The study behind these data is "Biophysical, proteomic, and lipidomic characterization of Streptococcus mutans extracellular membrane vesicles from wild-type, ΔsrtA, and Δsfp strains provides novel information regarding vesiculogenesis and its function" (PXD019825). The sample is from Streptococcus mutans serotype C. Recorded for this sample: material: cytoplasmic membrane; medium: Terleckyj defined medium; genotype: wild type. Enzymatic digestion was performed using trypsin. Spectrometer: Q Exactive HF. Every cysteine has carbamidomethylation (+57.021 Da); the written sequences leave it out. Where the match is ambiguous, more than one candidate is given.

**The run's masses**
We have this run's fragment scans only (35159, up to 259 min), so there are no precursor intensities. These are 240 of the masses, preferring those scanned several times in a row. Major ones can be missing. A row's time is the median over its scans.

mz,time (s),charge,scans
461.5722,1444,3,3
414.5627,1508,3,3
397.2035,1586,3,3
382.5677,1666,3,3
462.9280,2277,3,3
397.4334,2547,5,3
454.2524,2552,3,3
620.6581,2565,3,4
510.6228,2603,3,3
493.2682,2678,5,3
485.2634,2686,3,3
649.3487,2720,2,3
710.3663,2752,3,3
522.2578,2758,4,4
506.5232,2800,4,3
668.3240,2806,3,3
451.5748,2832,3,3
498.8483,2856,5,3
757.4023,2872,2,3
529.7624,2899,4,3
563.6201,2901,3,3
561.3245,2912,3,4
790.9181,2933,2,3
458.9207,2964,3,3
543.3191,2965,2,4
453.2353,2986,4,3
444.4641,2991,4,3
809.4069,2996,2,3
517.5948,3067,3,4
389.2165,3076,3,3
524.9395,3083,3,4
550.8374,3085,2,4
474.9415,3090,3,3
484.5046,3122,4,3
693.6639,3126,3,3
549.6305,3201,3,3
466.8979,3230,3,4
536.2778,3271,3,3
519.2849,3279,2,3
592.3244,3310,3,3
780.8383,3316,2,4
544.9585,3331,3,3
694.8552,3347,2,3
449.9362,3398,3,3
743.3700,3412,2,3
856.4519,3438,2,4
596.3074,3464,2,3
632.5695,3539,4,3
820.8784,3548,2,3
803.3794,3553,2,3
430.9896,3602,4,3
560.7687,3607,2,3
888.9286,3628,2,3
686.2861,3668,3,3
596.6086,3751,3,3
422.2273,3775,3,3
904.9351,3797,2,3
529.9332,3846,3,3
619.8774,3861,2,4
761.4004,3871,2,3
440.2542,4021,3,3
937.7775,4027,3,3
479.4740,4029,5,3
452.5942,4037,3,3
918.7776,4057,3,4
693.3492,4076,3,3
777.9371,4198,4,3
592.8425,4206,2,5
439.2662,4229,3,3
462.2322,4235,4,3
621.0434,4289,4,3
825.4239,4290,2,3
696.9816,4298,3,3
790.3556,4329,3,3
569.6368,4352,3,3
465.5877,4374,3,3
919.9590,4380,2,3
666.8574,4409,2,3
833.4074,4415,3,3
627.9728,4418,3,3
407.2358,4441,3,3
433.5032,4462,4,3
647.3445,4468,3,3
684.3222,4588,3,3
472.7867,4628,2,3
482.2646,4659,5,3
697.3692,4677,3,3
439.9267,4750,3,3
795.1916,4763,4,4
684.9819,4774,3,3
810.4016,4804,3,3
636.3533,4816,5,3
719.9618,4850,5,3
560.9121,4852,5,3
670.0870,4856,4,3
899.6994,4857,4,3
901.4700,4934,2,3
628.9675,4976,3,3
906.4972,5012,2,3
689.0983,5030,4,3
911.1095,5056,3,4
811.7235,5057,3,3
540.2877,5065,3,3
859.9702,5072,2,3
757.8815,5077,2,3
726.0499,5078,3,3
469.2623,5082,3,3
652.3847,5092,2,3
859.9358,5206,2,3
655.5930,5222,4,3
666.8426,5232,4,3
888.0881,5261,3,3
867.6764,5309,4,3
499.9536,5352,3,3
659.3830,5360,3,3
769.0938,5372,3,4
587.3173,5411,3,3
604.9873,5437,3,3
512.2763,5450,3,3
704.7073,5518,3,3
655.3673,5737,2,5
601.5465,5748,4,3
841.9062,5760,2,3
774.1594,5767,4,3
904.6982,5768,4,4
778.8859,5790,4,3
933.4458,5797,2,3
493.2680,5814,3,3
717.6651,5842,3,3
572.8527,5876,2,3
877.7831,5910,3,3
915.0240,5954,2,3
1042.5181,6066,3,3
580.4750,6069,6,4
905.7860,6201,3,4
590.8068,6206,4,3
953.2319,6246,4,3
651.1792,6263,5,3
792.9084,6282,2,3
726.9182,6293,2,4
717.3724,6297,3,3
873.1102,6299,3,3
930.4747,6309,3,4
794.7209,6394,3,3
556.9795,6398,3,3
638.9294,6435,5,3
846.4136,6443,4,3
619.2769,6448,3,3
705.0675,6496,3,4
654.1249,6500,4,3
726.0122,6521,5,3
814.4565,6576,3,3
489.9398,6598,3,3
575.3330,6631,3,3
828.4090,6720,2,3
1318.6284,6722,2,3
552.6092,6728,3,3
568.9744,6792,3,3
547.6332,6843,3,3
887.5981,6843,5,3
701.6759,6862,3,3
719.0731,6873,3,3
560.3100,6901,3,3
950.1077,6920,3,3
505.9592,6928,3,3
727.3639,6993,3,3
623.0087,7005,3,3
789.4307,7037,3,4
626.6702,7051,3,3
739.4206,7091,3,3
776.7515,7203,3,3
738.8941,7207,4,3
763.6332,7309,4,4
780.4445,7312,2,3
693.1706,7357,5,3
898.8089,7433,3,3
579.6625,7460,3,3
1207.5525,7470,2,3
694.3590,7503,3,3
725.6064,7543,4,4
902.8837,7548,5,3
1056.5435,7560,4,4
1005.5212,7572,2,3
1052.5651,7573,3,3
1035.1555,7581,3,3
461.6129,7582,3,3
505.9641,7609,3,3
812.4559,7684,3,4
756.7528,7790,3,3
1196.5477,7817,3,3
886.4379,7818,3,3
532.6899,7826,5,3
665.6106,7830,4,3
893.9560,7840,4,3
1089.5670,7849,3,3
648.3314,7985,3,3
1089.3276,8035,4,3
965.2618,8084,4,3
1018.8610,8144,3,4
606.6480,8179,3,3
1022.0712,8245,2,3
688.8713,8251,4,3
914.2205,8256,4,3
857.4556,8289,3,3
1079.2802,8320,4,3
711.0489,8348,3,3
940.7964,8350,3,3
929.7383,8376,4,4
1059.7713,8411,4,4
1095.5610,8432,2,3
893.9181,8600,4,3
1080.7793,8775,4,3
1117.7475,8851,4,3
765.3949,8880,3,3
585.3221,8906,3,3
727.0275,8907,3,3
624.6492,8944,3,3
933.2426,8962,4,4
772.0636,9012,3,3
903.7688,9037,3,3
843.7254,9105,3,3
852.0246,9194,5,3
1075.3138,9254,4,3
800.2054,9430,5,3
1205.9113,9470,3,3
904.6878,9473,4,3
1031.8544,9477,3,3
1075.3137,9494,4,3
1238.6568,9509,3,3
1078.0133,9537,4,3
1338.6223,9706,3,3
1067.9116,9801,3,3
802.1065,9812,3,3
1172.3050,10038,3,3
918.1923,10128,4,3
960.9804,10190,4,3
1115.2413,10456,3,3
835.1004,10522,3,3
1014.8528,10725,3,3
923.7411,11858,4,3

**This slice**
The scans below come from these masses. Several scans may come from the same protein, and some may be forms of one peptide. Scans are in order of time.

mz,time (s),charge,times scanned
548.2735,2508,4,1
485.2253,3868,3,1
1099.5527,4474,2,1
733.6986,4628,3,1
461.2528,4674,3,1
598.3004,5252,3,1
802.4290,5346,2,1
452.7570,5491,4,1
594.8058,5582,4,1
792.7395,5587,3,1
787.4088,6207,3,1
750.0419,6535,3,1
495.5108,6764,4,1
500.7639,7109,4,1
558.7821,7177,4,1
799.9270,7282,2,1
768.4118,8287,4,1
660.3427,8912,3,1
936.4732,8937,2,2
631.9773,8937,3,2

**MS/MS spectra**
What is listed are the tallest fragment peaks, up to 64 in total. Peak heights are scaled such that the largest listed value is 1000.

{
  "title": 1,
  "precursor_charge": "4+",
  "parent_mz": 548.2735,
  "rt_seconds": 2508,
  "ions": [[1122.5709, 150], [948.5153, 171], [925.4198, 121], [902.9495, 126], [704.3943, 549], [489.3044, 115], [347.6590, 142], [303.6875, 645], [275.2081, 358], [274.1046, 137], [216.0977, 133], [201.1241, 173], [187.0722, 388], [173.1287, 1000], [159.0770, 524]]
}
Best match: GESLTSGEHAVSSPFSQVDKK (strong, 90%)
From: Beta-ketoacyl-[acyl-carrier-protein] synthase III (fabH, Q8DSN2)
Matched peaks:
159.0770 a2
173.1287 int SL-CO
187.0722 b2
201.1241 int SL
216.0977 int SQ
274.1046 b3
275.2081 y2
489.3044 y4
704.3943 y6
948.5153 y8
1122.5709 y10

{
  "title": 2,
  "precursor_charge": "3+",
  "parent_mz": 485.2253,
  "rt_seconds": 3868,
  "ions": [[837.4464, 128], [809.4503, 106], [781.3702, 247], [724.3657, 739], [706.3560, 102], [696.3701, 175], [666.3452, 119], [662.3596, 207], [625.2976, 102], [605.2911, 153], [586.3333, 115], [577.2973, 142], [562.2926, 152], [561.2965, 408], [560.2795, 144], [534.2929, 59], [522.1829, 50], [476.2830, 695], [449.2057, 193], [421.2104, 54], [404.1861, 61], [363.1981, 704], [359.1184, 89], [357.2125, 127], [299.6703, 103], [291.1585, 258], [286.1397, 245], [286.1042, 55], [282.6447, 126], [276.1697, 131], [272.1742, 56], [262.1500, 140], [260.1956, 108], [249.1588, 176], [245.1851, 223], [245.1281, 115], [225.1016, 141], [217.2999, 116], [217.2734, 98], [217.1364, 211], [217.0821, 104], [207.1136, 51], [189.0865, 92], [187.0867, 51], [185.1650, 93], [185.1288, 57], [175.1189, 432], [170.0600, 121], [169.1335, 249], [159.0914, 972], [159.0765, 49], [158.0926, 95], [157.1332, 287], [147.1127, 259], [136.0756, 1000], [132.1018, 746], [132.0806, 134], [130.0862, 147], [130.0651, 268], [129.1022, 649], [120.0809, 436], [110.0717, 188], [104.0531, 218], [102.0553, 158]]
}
Best match: IMDTSDEWITSR (very strong, 99%)
From: Beta-ketoacyl-[acyl-carrier-protein] synthase III (fabH, Q8DSN2)
Matched peaks:
102.0553 Imm-E
104.0531 Imm-M
158.0926 y1-NH3
159.0914 Imm-W
175.1189 y1
217.1364 a2
245.1281 b2
262.1500 y2
363.1981 y3
476.2830 y4
662.3596 y5

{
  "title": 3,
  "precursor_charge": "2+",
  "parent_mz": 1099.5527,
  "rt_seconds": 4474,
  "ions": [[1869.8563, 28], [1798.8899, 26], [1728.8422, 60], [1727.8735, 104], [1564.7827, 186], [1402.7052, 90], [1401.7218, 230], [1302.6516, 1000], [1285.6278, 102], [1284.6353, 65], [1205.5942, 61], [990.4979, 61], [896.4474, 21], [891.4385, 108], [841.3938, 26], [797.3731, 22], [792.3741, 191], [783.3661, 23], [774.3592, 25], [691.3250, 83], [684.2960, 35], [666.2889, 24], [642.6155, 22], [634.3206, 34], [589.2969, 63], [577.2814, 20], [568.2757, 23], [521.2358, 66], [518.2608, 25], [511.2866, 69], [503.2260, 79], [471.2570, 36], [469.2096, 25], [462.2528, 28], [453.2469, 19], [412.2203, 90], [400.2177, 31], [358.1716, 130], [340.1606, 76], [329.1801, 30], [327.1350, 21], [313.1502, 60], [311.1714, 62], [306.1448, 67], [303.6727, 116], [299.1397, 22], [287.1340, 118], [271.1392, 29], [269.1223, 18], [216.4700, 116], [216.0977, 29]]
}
Best match: ISQAAYYVPSQVVTNDDLSK (very strong, 99%)
From: Beta-ketoacyl-[acyl-carrier-protein] synthase III (fabH, Q8DSN2)
Matched peaks:
216.0977 int SQ
269.1223 int SQA-H2O
271.1392 int QAA
287.1340 int SQA
299.1397 int YY-CO
306.1448 int AAY
311.1714 b3-H2O
313.1502 int PSQ
327.1350 int YY
329.1801 b3
358.1716 int SQAA
400.2177 b4
412.2203 int VPSQ
453.2469 b5-H2O
462.2528 y4
469.2096 int AAYY
471.2570 b5
511.2866 int PSQVV
577.2814 y5
634.3206 b6
691.3250 y6
774.3592 y7-H2O
792.3741 y7
797.3731 b7
891.4385 y8
896.4474 b8
990.4979 y9
1205.5942 y11
1284.6353 y12-H2O
1285.6278 y12-NH3
1302.6516 y12
1401.7218 y13
1564.7827 y14
1727.8735 y15
1798.8899 y16

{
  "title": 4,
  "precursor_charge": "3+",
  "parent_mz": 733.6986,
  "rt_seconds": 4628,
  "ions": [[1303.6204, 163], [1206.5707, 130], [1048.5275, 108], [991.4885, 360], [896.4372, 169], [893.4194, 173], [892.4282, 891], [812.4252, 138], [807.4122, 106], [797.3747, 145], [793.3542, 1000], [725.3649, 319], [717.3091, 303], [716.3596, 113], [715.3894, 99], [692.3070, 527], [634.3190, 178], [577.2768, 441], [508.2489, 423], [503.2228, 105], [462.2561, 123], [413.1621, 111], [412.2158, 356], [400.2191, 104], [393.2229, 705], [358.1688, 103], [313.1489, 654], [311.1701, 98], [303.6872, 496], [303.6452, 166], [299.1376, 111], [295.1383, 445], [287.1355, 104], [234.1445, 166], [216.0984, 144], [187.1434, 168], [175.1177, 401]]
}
Compared with scan 3, the neutral mass is about 0.98 Da heavier. Recurring here: scan 3's b4, b6, b7, b8, y4 and y5. Shifted by that mass: scan 3's y6 to 692.3070, y7 to 793.3542, y8 to 892.4282, y9 to 991.4885, y11 to 1206.5707.
Best match: ISQAAYYVPSQVVTN[Deamidated]DDLSK (very strong, 99%)
From: Beta-ketoacyl-[acyl-carrier-protein] synthase III (fabH, Q8DSN2)
Matched peaks:
216.0984 int SQ
234.1445 y2
287.1355 int SQA
295.1383 int PSQ-H2O
311.1701 b3-H2O
313.1489 int PSQ
358.1688 int SQAA
400.2191 b4
412.2158 int VPSQ
462.2561 y4
577.2768 y5
634.3190 b6
692.3070 y6
793.3542 y7
797.3747 b7
892.4282 y8
896.4372 b8
991.4885 y9
1206.5707 y11
1303.6204 y12

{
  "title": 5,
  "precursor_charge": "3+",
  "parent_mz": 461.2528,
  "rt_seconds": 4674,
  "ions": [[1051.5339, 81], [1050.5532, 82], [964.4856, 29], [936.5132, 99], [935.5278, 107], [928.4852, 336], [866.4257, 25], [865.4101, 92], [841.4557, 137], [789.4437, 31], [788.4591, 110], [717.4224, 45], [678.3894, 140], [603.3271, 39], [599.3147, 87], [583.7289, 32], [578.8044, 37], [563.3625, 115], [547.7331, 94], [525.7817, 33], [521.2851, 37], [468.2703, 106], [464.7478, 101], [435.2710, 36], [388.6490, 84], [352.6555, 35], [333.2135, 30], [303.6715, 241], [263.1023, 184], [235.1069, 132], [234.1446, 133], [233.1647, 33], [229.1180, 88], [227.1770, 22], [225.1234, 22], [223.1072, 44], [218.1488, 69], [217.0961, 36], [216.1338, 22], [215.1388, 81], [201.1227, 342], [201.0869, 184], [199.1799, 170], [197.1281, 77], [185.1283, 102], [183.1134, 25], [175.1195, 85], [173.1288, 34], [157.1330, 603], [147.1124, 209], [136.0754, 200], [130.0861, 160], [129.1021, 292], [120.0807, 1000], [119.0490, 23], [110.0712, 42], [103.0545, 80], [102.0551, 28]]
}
Best match: AIFDFAIRDVSK (very strong, 99%)
From: Beta-ketoacyl-[acyl-carrier-protein] synthase III (fabH, Q8DSN2)
Matched peaks:
120.0807 Imm-F
129.1021 y1-H2O
130.0861 y1-NH3
147.1124 y1
157.1330 a2
185.1283 b2
216.1338 y2-H2O
234.1446 y2
235.1069 int FD-CO
263.1023 int FD
333.2135 y3
468.2703 y8++
525.7817 y9++
599.3147 y10++
717.4224 y6
788.4591 y7
935.5278 y8
1050.5532 y9
Likely also present: LLDISYDKFIR, 3+, precursor 461.59. Ions: y1 175.1195, b2 227.1770, y3 435.2710, y4 563.3625, y5 678.3894, y6 841.4557, y7 928.4852

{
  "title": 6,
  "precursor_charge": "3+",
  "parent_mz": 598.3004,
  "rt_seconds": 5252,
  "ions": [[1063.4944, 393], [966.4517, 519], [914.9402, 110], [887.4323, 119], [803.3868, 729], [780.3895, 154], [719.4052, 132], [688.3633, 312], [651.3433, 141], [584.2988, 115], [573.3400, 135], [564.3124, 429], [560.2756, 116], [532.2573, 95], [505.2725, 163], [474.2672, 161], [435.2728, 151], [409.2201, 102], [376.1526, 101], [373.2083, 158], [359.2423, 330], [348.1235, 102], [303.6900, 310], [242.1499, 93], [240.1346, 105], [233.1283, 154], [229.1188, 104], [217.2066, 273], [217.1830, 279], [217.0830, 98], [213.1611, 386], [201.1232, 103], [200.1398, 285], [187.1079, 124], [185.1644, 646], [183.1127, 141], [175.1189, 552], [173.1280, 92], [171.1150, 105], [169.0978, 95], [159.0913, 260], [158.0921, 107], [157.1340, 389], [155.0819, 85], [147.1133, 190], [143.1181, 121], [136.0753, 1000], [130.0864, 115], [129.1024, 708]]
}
Best match: VSEMIVAPYDDVDALR (very strong, 99%)
From: N5-carboxyaminoimidazole ribonucleotide synthase (purK, Q8DWJ4)
Matched peaks:
136.0753 Imm-Y
158.0921 y1-NH3
169.0978 b2-H2O
175.1189 y1
187.1079 b2
348.1235 int SEM
359.2423 y3
376.1526 int PYD
474.2672 y4
532.2573 y9++
560.2756 b5
573.3400 y5
688.3633 y6
803.3868 y7
966.4517 y8

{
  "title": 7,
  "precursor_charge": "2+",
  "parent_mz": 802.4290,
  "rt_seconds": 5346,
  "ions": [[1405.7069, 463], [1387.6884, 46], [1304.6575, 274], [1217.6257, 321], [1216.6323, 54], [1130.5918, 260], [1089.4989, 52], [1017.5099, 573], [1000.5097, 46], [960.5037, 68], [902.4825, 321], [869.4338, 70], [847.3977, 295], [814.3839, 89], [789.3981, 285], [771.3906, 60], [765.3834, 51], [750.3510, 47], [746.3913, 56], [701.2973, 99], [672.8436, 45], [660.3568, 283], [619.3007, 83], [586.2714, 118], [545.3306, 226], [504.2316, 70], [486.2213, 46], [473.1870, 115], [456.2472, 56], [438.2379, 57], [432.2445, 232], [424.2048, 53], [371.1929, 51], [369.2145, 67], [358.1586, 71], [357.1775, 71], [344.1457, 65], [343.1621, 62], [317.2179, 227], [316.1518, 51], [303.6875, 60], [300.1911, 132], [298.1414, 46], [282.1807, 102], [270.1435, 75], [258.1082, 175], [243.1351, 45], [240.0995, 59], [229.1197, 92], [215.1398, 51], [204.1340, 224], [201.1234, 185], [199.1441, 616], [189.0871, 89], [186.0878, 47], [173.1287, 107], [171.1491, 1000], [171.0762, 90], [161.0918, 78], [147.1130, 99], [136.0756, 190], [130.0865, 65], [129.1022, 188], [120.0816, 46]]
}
Best match: VVTSSLDLEDLDLGK (strong, 90%)
From: N5-carboxyaminoimidazole ribonucleotide synthase (purK, Q8DWJ4)
Matched peaks:
129.1022 y1-H2O
130.0865 y1-NH3
147.1130 y1
161.0918 int TS-CO
171.0762 int TS-H2O
171.1491 a2
173.1287 int VT-CO
189.0871 int TS
199.1441 b2
201.1234 int VT
204.1340 y2
215.1398 int LE-CO
229.1197 int LD
243.1351 int LE
282.1807 b3-H2O
298.1414 int SLD-H2O
300.1911 b3
316.1518 int SLD
317.2179 y3
344.1457 int DLD
358.1586 int DLE
369.2145 b4-H2O
432.2445 y4
456.2472 b5-H2O
473.1870 int DLED
545.3306 y5
660.3568 y6
771.3906 y7-H2O
789.3981 y7
902.4825 y8
1017.5099 y9
1130.5918 y10
1217.6257 y11
1304.6575 y12
1387.6884 y13-H2O
1405.7069 y13

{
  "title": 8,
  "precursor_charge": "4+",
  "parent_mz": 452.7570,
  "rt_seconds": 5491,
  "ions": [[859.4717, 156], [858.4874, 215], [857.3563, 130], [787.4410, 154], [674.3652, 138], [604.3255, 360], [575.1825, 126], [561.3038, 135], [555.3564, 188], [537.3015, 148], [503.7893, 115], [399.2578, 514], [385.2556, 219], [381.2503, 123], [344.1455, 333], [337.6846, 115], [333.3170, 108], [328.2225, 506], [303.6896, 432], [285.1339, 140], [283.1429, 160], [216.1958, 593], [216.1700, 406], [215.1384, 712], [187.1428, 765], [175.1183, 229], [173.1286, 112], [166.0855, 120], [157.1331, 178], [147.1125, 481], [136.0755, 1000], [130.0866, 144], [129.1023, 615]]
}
Best match: TLIALQYFALHFKDK (very strong, 99%)
From: NUDIX hydrolase (IGS65_000590, A0AAX1K2M3)
Matched peaks:
129.1023 y1-H2O
130.0866 y1-NH3
136.0755 Imm-Y
147.1125 y1
187.1428 a2
215.1384 b2
285.1339 int HF
328.2225 b3
337.6846 y5++
381.2503 b4-H2O
399.2578 b4
537.3015 y4
674.3652 y5
787.4410 y6
858.4874 y7

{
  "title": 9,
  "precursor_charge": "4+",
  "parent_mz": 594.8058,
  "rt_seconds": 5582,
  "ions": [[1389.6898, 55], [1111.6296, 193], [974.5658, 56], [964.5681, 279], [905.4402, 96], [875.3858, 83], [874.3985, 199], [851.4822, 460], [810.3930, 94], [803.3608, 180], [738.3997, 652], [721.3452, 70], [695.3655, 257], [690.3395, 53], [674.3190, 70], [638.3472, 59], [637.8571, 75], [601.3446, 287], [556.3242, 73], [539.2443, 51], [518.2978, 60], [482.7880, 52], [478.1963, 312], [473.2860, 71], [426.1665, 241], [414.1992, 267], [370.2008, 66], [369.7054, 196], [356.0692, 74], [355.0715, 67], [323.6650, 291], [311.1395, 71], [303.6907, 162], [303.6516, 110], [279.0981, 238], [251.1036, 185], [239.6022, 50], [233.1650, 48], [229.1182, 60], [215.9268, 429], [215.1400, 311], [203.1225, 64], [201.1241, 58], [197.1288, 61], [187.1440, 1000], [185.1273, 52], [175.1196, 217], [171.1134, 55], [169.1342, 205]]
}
Best match: KSDM[Oxidation]PVEAIDYFLLHQANIR (very strong, 99%)
From: Beta-ketoacyl-[acyl-carrier-protein] synthase III (fabH, Q8DSN2)
Matched peaks:
169.1342 int PV-CO
175.1196 y1
185.1273 int AI
197.1288 int PV
201.1241 int VE-CO
229.1182 int VE
239.6022 b4++
251.1036 int DY-CO
279.0981 int DY
311.1395 int YF
369.7054 y6++
414.1992 b4-CH4SO
426.1665 int DYF
473.2860 y4
478.1963 b4
482.7880 y8++
556.3242 y9++
601.3446 y5
637.8571 y10++
674.3190 b6
695.3655 y11++
738.3997 y6
803.3608 b7
851.4822 y7
874.3985 b8
964.5681 y8
1111.6296 y9

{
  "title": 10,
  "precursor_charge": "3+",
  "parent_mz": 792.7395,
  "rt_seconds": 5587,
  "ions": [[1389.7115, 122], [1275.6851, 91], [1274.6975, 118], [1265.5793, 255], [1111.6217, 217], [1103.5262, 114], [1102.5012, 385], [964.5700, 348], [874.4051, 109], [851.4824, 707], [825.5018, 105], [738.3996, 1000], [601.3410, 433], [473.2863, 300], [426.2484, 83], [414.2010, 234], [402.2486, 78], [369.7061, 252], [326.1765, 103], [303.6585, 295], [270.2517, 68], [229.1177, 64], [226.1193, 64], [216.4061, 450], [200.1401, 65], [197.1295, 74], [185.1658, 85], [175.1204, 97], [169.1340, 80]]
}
The same neutral mass as scan 9, in a different charge state and at about the same time. The peaks in common include scan 9's y1, y4, y5, y6, y6++, y7, y8 and y9.
Best match: KSDM[Oxidation]PVEAIDYFLLHQANIR (very strong, 99%)
From: Beta-ketoacyl-[acyl-carrier-protein] synthase III (fabH, Q8DSN2)
Matched peaks:
169.1340 int PV-CO
175.1204 y1
197.1295 int PV
229.1177 int VE
369.7061 y6++
402.2486 y3
414.2010 b4-CH4SO
426.2484 y7++
473.2863 y4
601.3410 y5
738.3996 y6
851.4824 y7
874.4051 b8
964.5700 y8
1102.5012 b10
1111.6217 y9
1265.5793 b11
1274.6975 y10
1389.7115 y11

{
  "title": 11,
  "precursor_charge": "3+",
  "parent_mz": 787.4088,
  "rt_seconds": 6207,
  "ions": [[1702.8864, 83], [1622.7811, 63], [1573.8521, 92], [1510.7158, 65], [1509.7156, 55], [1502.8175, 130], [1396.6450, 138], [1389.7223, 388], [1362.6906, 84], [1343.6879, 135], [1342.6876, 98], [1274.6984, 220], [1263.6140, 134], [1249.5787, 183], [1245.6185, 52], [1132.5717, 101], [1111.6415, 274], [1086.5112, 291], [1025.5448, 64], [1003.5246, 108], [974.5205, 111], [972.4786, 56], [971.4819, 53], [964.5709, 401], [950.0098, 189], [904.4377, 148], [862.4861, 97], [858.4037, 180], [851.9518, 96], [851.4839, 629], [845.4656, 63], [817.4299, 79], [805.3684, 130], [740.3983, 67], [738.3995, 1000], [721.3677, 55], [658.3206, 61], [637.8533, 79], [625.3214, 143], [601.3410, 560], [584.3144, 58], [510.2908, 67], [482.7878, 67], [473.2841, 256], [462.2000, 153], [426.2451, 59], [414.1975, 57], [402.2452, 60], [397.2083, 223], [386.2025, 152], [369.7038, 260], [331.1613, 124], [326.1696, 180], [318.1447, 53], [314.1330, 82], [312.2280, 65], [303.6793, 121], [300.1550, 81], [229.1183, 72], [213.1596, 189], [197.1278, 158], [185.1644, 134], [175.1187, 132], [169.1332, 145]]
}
Against scan 9, the neutral mass is about 15.99 Da lighter. The peaks in common include scan 9's y5, y6, y6++, y7, y8, y8++, y9 and y10++. Shifted by that mass: that scan's b4 to 462.2000, b6 to 658.3206, b8 to 858.4037.
Best match: KSDMPVEAIDYFLLHQANIR (very strong, 99%)
From: Beta-ketoacyl-[acyl-carrier-protein] synthase III (fabH, Q8DSN2)
Matched peaks:
169.1332 int PV-CO
175.1187 y1
197.1278 int PV
229.1183 int VE
300.1550 int VEA
314.1330 b3-NH3
326.1696 int PVE
331.1613 b3
369.7038 y6++
397.2083 int PVEA
402.2452 y3
426.2451 y7++
462.2000 b4
473.2841 y4
482.7878 y8++
510.2908 int PVEAI
584.3144 y5-NH3
601.3410 y5
625.3214 int PVEAID
637.8533 y10++
658.3206 b6
721.3677 y6-NH3
738.3995 y6
851.4839 y7
851.9518 y14++
858.4037 b8
950.0098 y16++
964.5709 y8
971.4819 b9
972.4786 b9 M+1
1086.5112 b10
1111.6415 y9
1249.5787 b11
1274.6984 y10
1389.7223 y11
1396.6450 b12
1502.8175 y12
1509.7156 b13
1510.7158 b13 M+1
1573.8521 y13
1702.8864 y14

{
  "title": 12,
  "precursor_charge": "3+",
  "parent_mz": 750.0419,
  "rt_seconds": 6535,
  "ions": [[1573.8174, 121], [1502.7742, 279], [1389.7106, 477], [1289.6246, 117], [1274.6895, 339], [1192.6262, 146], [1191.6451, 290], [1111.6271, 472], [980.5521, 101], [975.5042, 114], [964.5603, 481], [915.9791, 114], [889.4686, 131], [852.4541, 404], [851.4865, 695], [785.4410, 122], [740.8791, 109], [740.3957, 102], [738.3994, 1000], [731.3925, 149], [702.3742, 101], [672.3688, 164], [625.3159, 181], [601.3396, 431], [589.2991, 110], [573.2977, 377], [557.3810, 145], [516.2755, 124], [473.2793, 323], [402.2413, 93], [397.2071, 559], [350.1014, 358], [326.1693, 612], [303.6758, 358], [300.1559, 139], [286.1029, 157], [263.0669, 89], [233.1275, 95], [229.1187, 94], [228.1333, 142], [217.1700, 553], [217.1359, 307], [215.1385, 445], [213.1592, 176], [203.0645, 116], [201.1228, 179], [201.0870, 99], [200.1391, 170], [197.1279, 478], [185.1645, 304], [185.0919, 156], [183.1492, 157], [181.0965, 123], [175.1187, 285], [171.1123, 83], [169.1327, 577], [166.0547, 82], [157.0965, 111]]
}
Relative to scan 9, the neutral mass is about 128.09 Da lighter. Shared peaks include that scan's y1, y4, y5, y6, y7, y8 and y9. Moved by the same mass: scan 9's b4 to 350.1014 (b3 here).
Best match: SDM[Oxidation]PVEAIDYFLLHQANIR (very strong, 99%)
From: Beta-ketoacyl-[acyl-carrier-protein] synthase III (fabH, Q8DSN2)
Matched peaks:
175.1187 y1
203.0645 b2
286.1029 b3-CH4SO
326.1693 int PVE
350.1014 b3
397.2071 int PVEA
402.2413 y3
473.2793 y4
601.3396 y5
625.3159 int PVEAID
738.3994 y6
851.4865 y7
964.5603 y8
1111.6271 y9
1274.6895 y10
1389.7106 y11
1502.7742 y12
1573.8174 y13

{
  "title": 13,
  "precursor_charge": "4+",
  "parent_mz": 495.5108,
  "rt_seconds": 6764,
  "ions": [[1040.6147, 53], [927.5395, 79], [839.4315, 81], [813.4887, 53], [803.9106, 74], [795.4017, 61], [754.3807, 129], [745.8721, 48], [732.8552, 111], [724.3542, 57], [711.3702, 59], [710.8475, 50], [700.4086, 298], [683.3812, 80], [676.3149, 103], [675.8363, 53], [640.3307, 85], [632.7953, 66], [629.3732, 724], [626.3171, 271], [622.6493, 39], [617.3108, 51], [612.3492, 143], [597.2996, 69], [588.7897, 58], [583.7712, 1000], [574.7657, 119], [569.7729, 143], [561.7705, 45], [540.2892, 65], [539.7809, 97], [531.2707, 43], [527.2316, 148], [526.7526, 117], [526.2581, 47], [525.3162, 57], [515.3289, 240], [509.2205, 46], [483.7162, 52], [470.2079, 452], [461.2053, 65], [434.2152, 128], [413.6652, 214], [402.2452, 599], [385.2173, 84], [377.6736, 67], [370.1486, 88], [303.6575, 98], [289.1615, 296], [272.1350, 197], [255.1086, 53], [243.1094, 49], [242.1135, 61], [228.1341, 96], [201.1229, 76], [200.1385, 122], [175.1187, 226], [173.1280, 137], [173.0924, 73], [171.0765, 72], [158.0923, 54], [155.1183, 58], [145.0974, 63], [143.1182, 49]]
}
Best match: SLFDWVGLANFGNVLNGR (weak, 45%); alternatively ELARRNYVPGQHGPNNR at M+1 (very weak, 5%)
From: Maltose/maltodextrin transport system permease protein (IGS65_000890, A0AAX1K2T3), if the peptide is right
Matched peaks (best match):
158.0923 y1-NH3
173.1280 a2
175.1187 y1
201.1229 b2
531.2707 y10++

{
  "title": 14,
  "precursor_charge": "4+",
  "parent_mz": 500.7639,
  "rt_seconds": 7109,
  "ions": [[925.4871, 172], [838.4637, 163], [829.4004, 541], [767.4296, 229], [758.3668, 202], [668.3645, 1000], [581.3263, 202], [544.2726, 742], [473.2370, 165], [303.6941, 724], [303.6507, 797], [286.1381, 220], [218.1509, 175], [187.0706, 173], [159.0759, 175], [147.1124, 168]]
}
Best match: KDSAAAVDAVFSAVSSYLAK (very strong, 99%)
From: DNA-binding protein HU (hup, Q9XB21)
Matched peaks:
147.1124 y1
159.0759 int SA
187.0706 int DA
218.1509 y2
286.1381 int AVD
473.2370 b5
544.2726 b6
581.3263 y5
668.3645 y6
758.3668 b8
767.4296 y7
829.4004 b9
838.4637 y8
925.4871 y9

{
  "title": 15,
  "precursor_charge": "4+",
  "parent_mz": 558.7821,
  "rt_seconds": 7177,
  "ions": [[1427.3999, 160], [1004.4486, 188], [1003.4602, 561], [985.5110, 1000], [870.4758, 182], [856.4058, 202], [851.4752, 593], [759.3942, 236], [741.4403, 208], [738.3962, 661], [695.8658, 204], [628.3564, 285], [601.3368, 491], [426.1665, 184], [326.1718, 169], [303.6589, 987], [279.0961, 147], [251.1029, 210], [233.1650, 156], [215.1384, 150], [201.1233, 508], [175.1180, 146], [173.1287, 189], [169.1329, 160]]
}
Relative to scan 12, the neutral mass is about 16.00 Da lighter. Shared peaks include that scan's y1, y5, y6 and y7.
Best match: SDMPVEAIDYFLLHQANIR (weak, 60%)
From: Beta-ketoacyl-[acyl-carrier-protein] synthase III (fabH, Q8DSN2), if the peptide is right
Matched peaks:
175.1180 y1
326.1718 int PVE
426.1665 int DYF
601.3368 y5
738.3962 y6
851.4752 y7

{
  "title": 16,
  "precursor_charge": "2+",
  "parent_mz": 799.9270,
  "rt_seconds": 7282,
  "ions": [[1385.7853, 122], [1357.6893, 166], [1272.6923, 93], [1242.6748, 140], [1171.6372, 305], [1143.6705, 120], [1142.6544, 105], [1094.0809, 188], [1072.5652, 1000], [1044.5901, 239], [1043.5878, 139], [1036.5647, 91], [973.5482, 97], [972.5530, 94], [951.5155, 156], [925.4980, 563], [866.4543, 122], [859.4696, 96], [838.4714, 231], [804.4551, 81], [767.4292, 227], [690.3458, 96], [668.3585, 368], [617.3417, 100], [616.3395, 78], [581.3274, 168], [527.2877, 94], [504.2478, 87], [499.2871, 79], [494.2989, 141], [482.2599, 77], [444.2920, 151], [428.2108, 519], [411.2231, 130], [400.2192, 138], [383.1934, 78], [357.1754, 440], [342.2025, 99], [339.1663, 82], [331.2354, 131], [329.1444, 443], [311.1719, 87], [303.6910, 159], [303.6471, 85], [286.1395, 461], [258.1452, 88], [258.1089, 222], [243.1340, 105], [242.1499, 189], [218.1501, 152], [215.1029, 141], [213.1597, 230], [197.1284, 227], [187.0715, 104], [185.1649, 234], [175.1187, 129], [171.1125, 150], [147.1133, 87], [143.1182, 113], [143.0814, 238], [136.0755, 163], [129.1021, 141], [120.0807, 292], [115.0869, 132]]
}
Relative to scan 14, the neutral mass is about 401.19 Da lighter. The peaks in common include scan 14's y1, y2, y5, y6, y7, y8 and y9. Moved by the same mass: that scan's b6 to 143.0814 (b2 here), b8 to 357.1754 (b4 here), b9 to 428.2108 (b5 here).
Best match: AAVDAVFSAVSSYLAK (very strong, 99%)
From: DNA-binding protein HU (hup, Q9XB21)
Matched peaks:
115.0869 a2
120.0807 Imm-F
129.1021 y1-H2O
136.0755 Imm-Y
143.0814 b2
143.1182 int AV-CO
147.1133 y1
171.1125 int AV
187.0715 int DA
215.1029 int VD
218.1501 y2
242.1499 b3
258.1452 int SAV
286.1395 int AVD
331.2354 y3
339.1663 b4-H2O
357.1754 b4
400.2192 a5
411.2231 y8-NH3++
428.2108 b5
494.2989 y4
499.2871 a6
527.2877 b6
581.3274 y5
668.3585 y6
767.4292 y7
838.4714 y8
925.4980 y9
1072.5652 y10
1171.6372 y11
1242.6748 y12
1357.6893 y13

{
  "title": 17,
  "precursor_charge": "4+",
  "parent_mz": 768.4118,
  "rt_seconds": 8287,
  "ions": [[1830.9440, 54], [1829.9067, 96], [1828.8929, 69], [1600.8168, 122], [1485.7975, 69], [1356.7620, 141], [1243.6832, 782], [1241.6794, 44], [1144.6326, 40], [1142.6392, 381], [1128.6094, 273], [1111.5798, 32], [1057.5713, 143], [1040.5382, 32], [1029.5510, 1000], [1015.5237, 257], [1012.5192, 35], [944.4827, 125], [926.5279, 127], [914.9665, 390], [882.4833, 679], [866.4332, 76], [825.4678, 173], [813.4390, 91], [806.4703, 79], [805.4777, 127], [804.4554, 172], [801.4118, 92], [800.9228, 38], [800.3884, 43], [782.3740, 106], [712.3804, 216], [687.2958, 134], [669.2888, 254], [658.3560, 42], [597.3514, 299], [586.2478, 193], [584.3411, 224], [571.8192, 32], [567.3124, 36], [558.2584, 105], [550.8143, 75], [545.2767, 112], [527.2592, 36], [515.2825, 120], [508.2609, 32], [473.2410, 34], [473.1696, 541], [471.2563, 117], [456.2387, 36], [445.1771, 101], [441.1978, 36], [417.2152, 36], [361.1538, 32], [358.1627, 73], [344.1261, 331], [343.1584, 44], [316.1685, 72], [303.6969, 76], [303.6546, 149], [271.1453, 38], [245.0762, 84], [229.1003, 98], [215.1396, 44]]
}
Best match: unknown

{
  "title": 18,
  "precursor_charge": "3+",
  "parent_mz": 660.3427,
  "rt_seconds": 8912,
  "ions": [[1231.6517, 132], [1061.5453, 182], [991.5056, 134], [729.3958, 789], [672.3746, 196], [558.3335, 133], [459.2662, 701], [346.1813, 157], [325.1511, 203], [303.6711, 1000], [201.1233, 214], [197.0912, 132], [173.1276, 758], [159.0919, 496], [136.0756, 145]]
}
Best match: SLFDWVGLANFGNVLNGR (strong, 90%)
From: Maltose/maltodextrin transport system permease protein (IGS65_000890, A0AAX1K2T3)
Matched peaks:
159.0919 Imm-W
173.1276 a2
201.1233 b2
346.1813 y3
459.2662 y4
558.3335 y5
672.3746 y6
729.3958 y7
1061.5453 y10
1231.6517 y12

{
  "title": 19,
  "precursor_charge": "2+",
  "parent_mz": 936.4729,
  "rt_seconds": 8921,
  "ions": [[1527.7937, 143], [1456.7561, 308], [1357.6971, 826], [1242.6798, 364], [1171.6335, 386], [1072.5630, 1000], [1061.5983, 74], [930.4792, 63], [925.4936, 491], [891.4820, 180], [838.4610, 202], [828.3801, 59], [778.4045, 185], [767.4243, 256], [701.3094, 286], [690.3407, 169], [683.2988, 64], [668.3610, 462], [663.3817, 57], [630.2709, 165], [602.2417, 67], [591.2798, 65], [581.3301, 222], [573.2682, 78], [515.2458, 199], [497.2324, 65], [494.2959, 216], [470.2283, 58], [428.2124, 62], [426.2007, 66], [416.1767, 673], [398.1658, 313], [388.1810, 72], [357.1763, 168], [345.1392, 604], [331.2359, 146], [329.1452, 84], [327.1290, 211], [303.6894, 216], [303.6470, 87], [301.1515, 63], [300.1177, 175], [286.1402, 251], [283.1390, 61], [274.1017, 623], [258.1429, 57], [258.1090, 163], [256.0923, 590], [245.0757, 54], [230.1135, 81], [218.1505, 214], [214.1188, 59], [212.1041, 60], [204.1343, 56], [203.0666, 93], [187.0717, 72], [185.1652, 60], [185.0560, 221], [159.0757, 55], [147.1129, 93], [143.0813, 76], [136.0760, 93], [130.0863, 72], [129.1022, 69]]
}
Relative to scan 14, the neutral mass is about 128.10 Da lighter. Shared peaks include scan 14's y1, y2, y5, y6, y7, y8 and y9. Moved by the same mass: that scan's b5 to 345.1392 (b4 here), b6 to 416.1767 (b5 here), b8 to 630.2709 (b7 here), b9 to 701.3094 (b8 here).
Best match: DSAAAVDAVFSAVSSYLAK (very strong, 99%)
From: DNA-binding protein HU (hup, Q9XB21)
Matched peaks:
129.1022 y1-H2O
130.0863 y1-NH3
136.0760 Imm-Y
143.0813 int AA
147.1129 y1
159.0757 int SA
185.0560 b2-H2O
187.0717 int DA
203.0666 b2
212.1041 int SAA-H2O
214.1188 int AAA
218.1505 y2
230.1135 int SAA
256.0923 b3-H2O
258.1429 int SAV
274.1017 b3
286.1402 int AVD
301.1515 int SAAA
327.1290 b4-H2O
331.2359 y3
345.1392 b4
357.1763 int AAVD
388.1810 a5
398.1658 b5-H2O
416.1767 b5
494.2959 y4
497.2324 b6-H2O
515.2458 b6
581.3301 y5
630.2709 b7
668.3610 y6
683.2988 b8-H2O
701.3094 b8
767.4243 y7
838.4610 y8
925.4936 y9
1072.5630 y10
1171.6335 y11
1242.6798 y12
1357.6971 y13
1456.7561 y14
1527.7937 y15

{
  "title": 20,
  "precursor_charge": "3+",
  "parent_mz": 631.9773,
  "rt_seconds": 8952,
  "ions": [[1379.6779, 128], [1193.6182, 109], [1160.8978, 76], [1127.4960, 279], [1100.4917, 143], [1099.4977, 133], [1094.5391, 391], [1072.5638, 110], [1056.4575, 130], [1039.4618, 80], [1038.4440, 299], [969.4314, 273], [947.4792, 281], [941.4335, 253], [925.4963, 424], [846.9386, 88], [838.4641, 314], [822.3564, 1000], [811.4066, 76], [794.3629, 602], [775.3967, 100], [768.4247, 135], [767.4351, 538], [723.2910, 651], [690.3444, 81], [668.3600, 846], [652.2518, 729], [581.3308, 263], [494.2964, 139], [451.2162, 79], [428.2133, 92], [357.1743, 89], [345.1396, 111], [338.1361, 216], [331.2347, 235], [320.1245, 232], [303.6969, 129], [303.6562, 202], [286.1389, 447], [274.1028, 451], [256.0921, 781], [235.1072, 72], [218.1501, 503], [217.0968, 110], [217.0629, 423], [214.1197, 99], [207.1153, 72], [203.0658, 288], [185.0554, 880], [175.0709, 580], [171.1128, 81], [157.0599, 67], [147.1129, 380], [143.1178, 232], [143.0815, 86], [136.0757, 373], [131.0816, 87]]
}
Against scan 19, the neutral mass is about 21.98 Da heavier. The peaks in common include scan 19's y3, y4, y5, y6, y7, y8, y9 and y10. Moved by the same mass: scan 19's b7 to 652.2518, b8 to 723.2910, y13 to 1379.6779.
Best match: DSAAAVDAVFSAVSSYLAK + a sodium ion in place of a proton (+21.982 Da) (site open) (strong, 90%)
From: DNA-binding protein HU (hup, Q9XB21)
Matched peaks:
136.0757 Imm-Y
143.0815 int AA
143.1178 int AV-CO
147.1129 y1
171.1128 int AV
175.0709 a2
185.0554 b2-H2O
203.0658 b2
214.1197 int AAA
217.0968 int FS-H2O
218.1501 y2
235.1072 int FS
256.0921 b3-H2O
274.1028 b3
320.1245 int SSY-H2O
331.2347 y3
338.1361 int SSY
345.1396 b4
451.2162 int SSYL
494.2964 y4
581.3308 y5
652.2518 b7
668.3600 y6
690.3444 y13++
723.2910 b8
767.4351 y7
775.3967 y15++
794.3629 a9
822.3564 b9
838.4641 y8
925.4963 y9
941.4335 a10
969.4314 b10
1038.4440 b11-H2O
1056.4575 b11
1072.5638 y10
1099.4977 a12
1100.4917 a12 M+1
1127.4960 b12
1379.6779 y13

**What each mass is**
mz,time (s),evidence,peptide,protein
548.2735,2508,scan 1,GESLTSGEHAVSSPFSQVDKK,fabH
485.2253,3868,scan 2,IMDTSDEWITSR,fabH
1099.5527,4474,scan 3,ISQAAYYVPSQVVTNDDLSK,fabH
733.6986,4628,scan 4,ISQAAYYVPSQVVTN[Deamidated]DDLSK,fabH
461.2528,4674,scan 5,AIFDFAIRDVSK,fabH
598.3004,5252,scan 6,VSEMIVAPYDDVDALR,purK
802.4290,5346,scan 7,VVTSSLDLEDLDLGK,purK
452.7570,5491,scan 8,TLIALQYFALHFKDK,NUDIX hydrolase (A0AAX1K2M3)
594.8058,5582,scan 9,KSDM[Oxidation]PVEAIDYFLLHQANIR,fabH
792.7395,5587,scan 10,KSDM[Oxidation]PVEAIDYFLLHQANIR,fabH
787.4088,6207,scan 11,KSDMPVEAIDYFLLHQANIR,fabH
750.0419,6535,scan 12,SDM[Oxidation]PVEAIDYFLLHQANIR,fabH
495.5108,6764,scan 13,SLFDWVGLANFGNVLNGR (only a guess),"Maltose/maltodextrin transport system permease protein (A0AAX1K2T3), if the peptide is right"
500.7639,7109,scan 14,KDSAAAVDAVFSAVSSYLAK,hup
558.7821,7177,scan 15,SDMPVEAIDYFLLHQANIR (uncertain),"fabH, if the peptide is right"
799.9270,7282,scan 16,AAVDAVFSAVSSYLAK,hup
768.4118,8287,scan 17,unassigned,-
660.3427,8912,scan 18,SLFDWVGLANFGNVLNGR,Maltose/maltodextrin transport system permease protein (A0AAX1K2T3)
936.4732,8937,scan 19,DSAAAVDAVFSAVSSYLAK,hup
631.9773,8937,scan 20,"DSAAAVDAVFSAVSSYLAK plus a sodium ion in place of a proton (+21.982 Da), site not determined",hup

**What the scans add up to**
- Scans 1, 2, 3, 4, 5, 9, 10, 11 and 12: 6 peptides of Beta-ketoacyl-[acyl-carrier-protein] synthase III (fabH, Q8DSN2). These scans cover residues 6-37, 186-206, 217-228 and 236-255 of its 325 residues. Scan 15 may belong here too.
- Scans 6 and 7: 2 peptides of N5-carboxyaminoimidazole ribonucleotide synthase (purK, Q8DWJ4). These scans cover residues 44-59 and 122-136 of its 363 residues.
- Scans 14, 16, 19 and 20: 3 peptides of DNA-binding protein HU (hup, Q9XB21). These scans cover residues 20-39 of its 91 residues.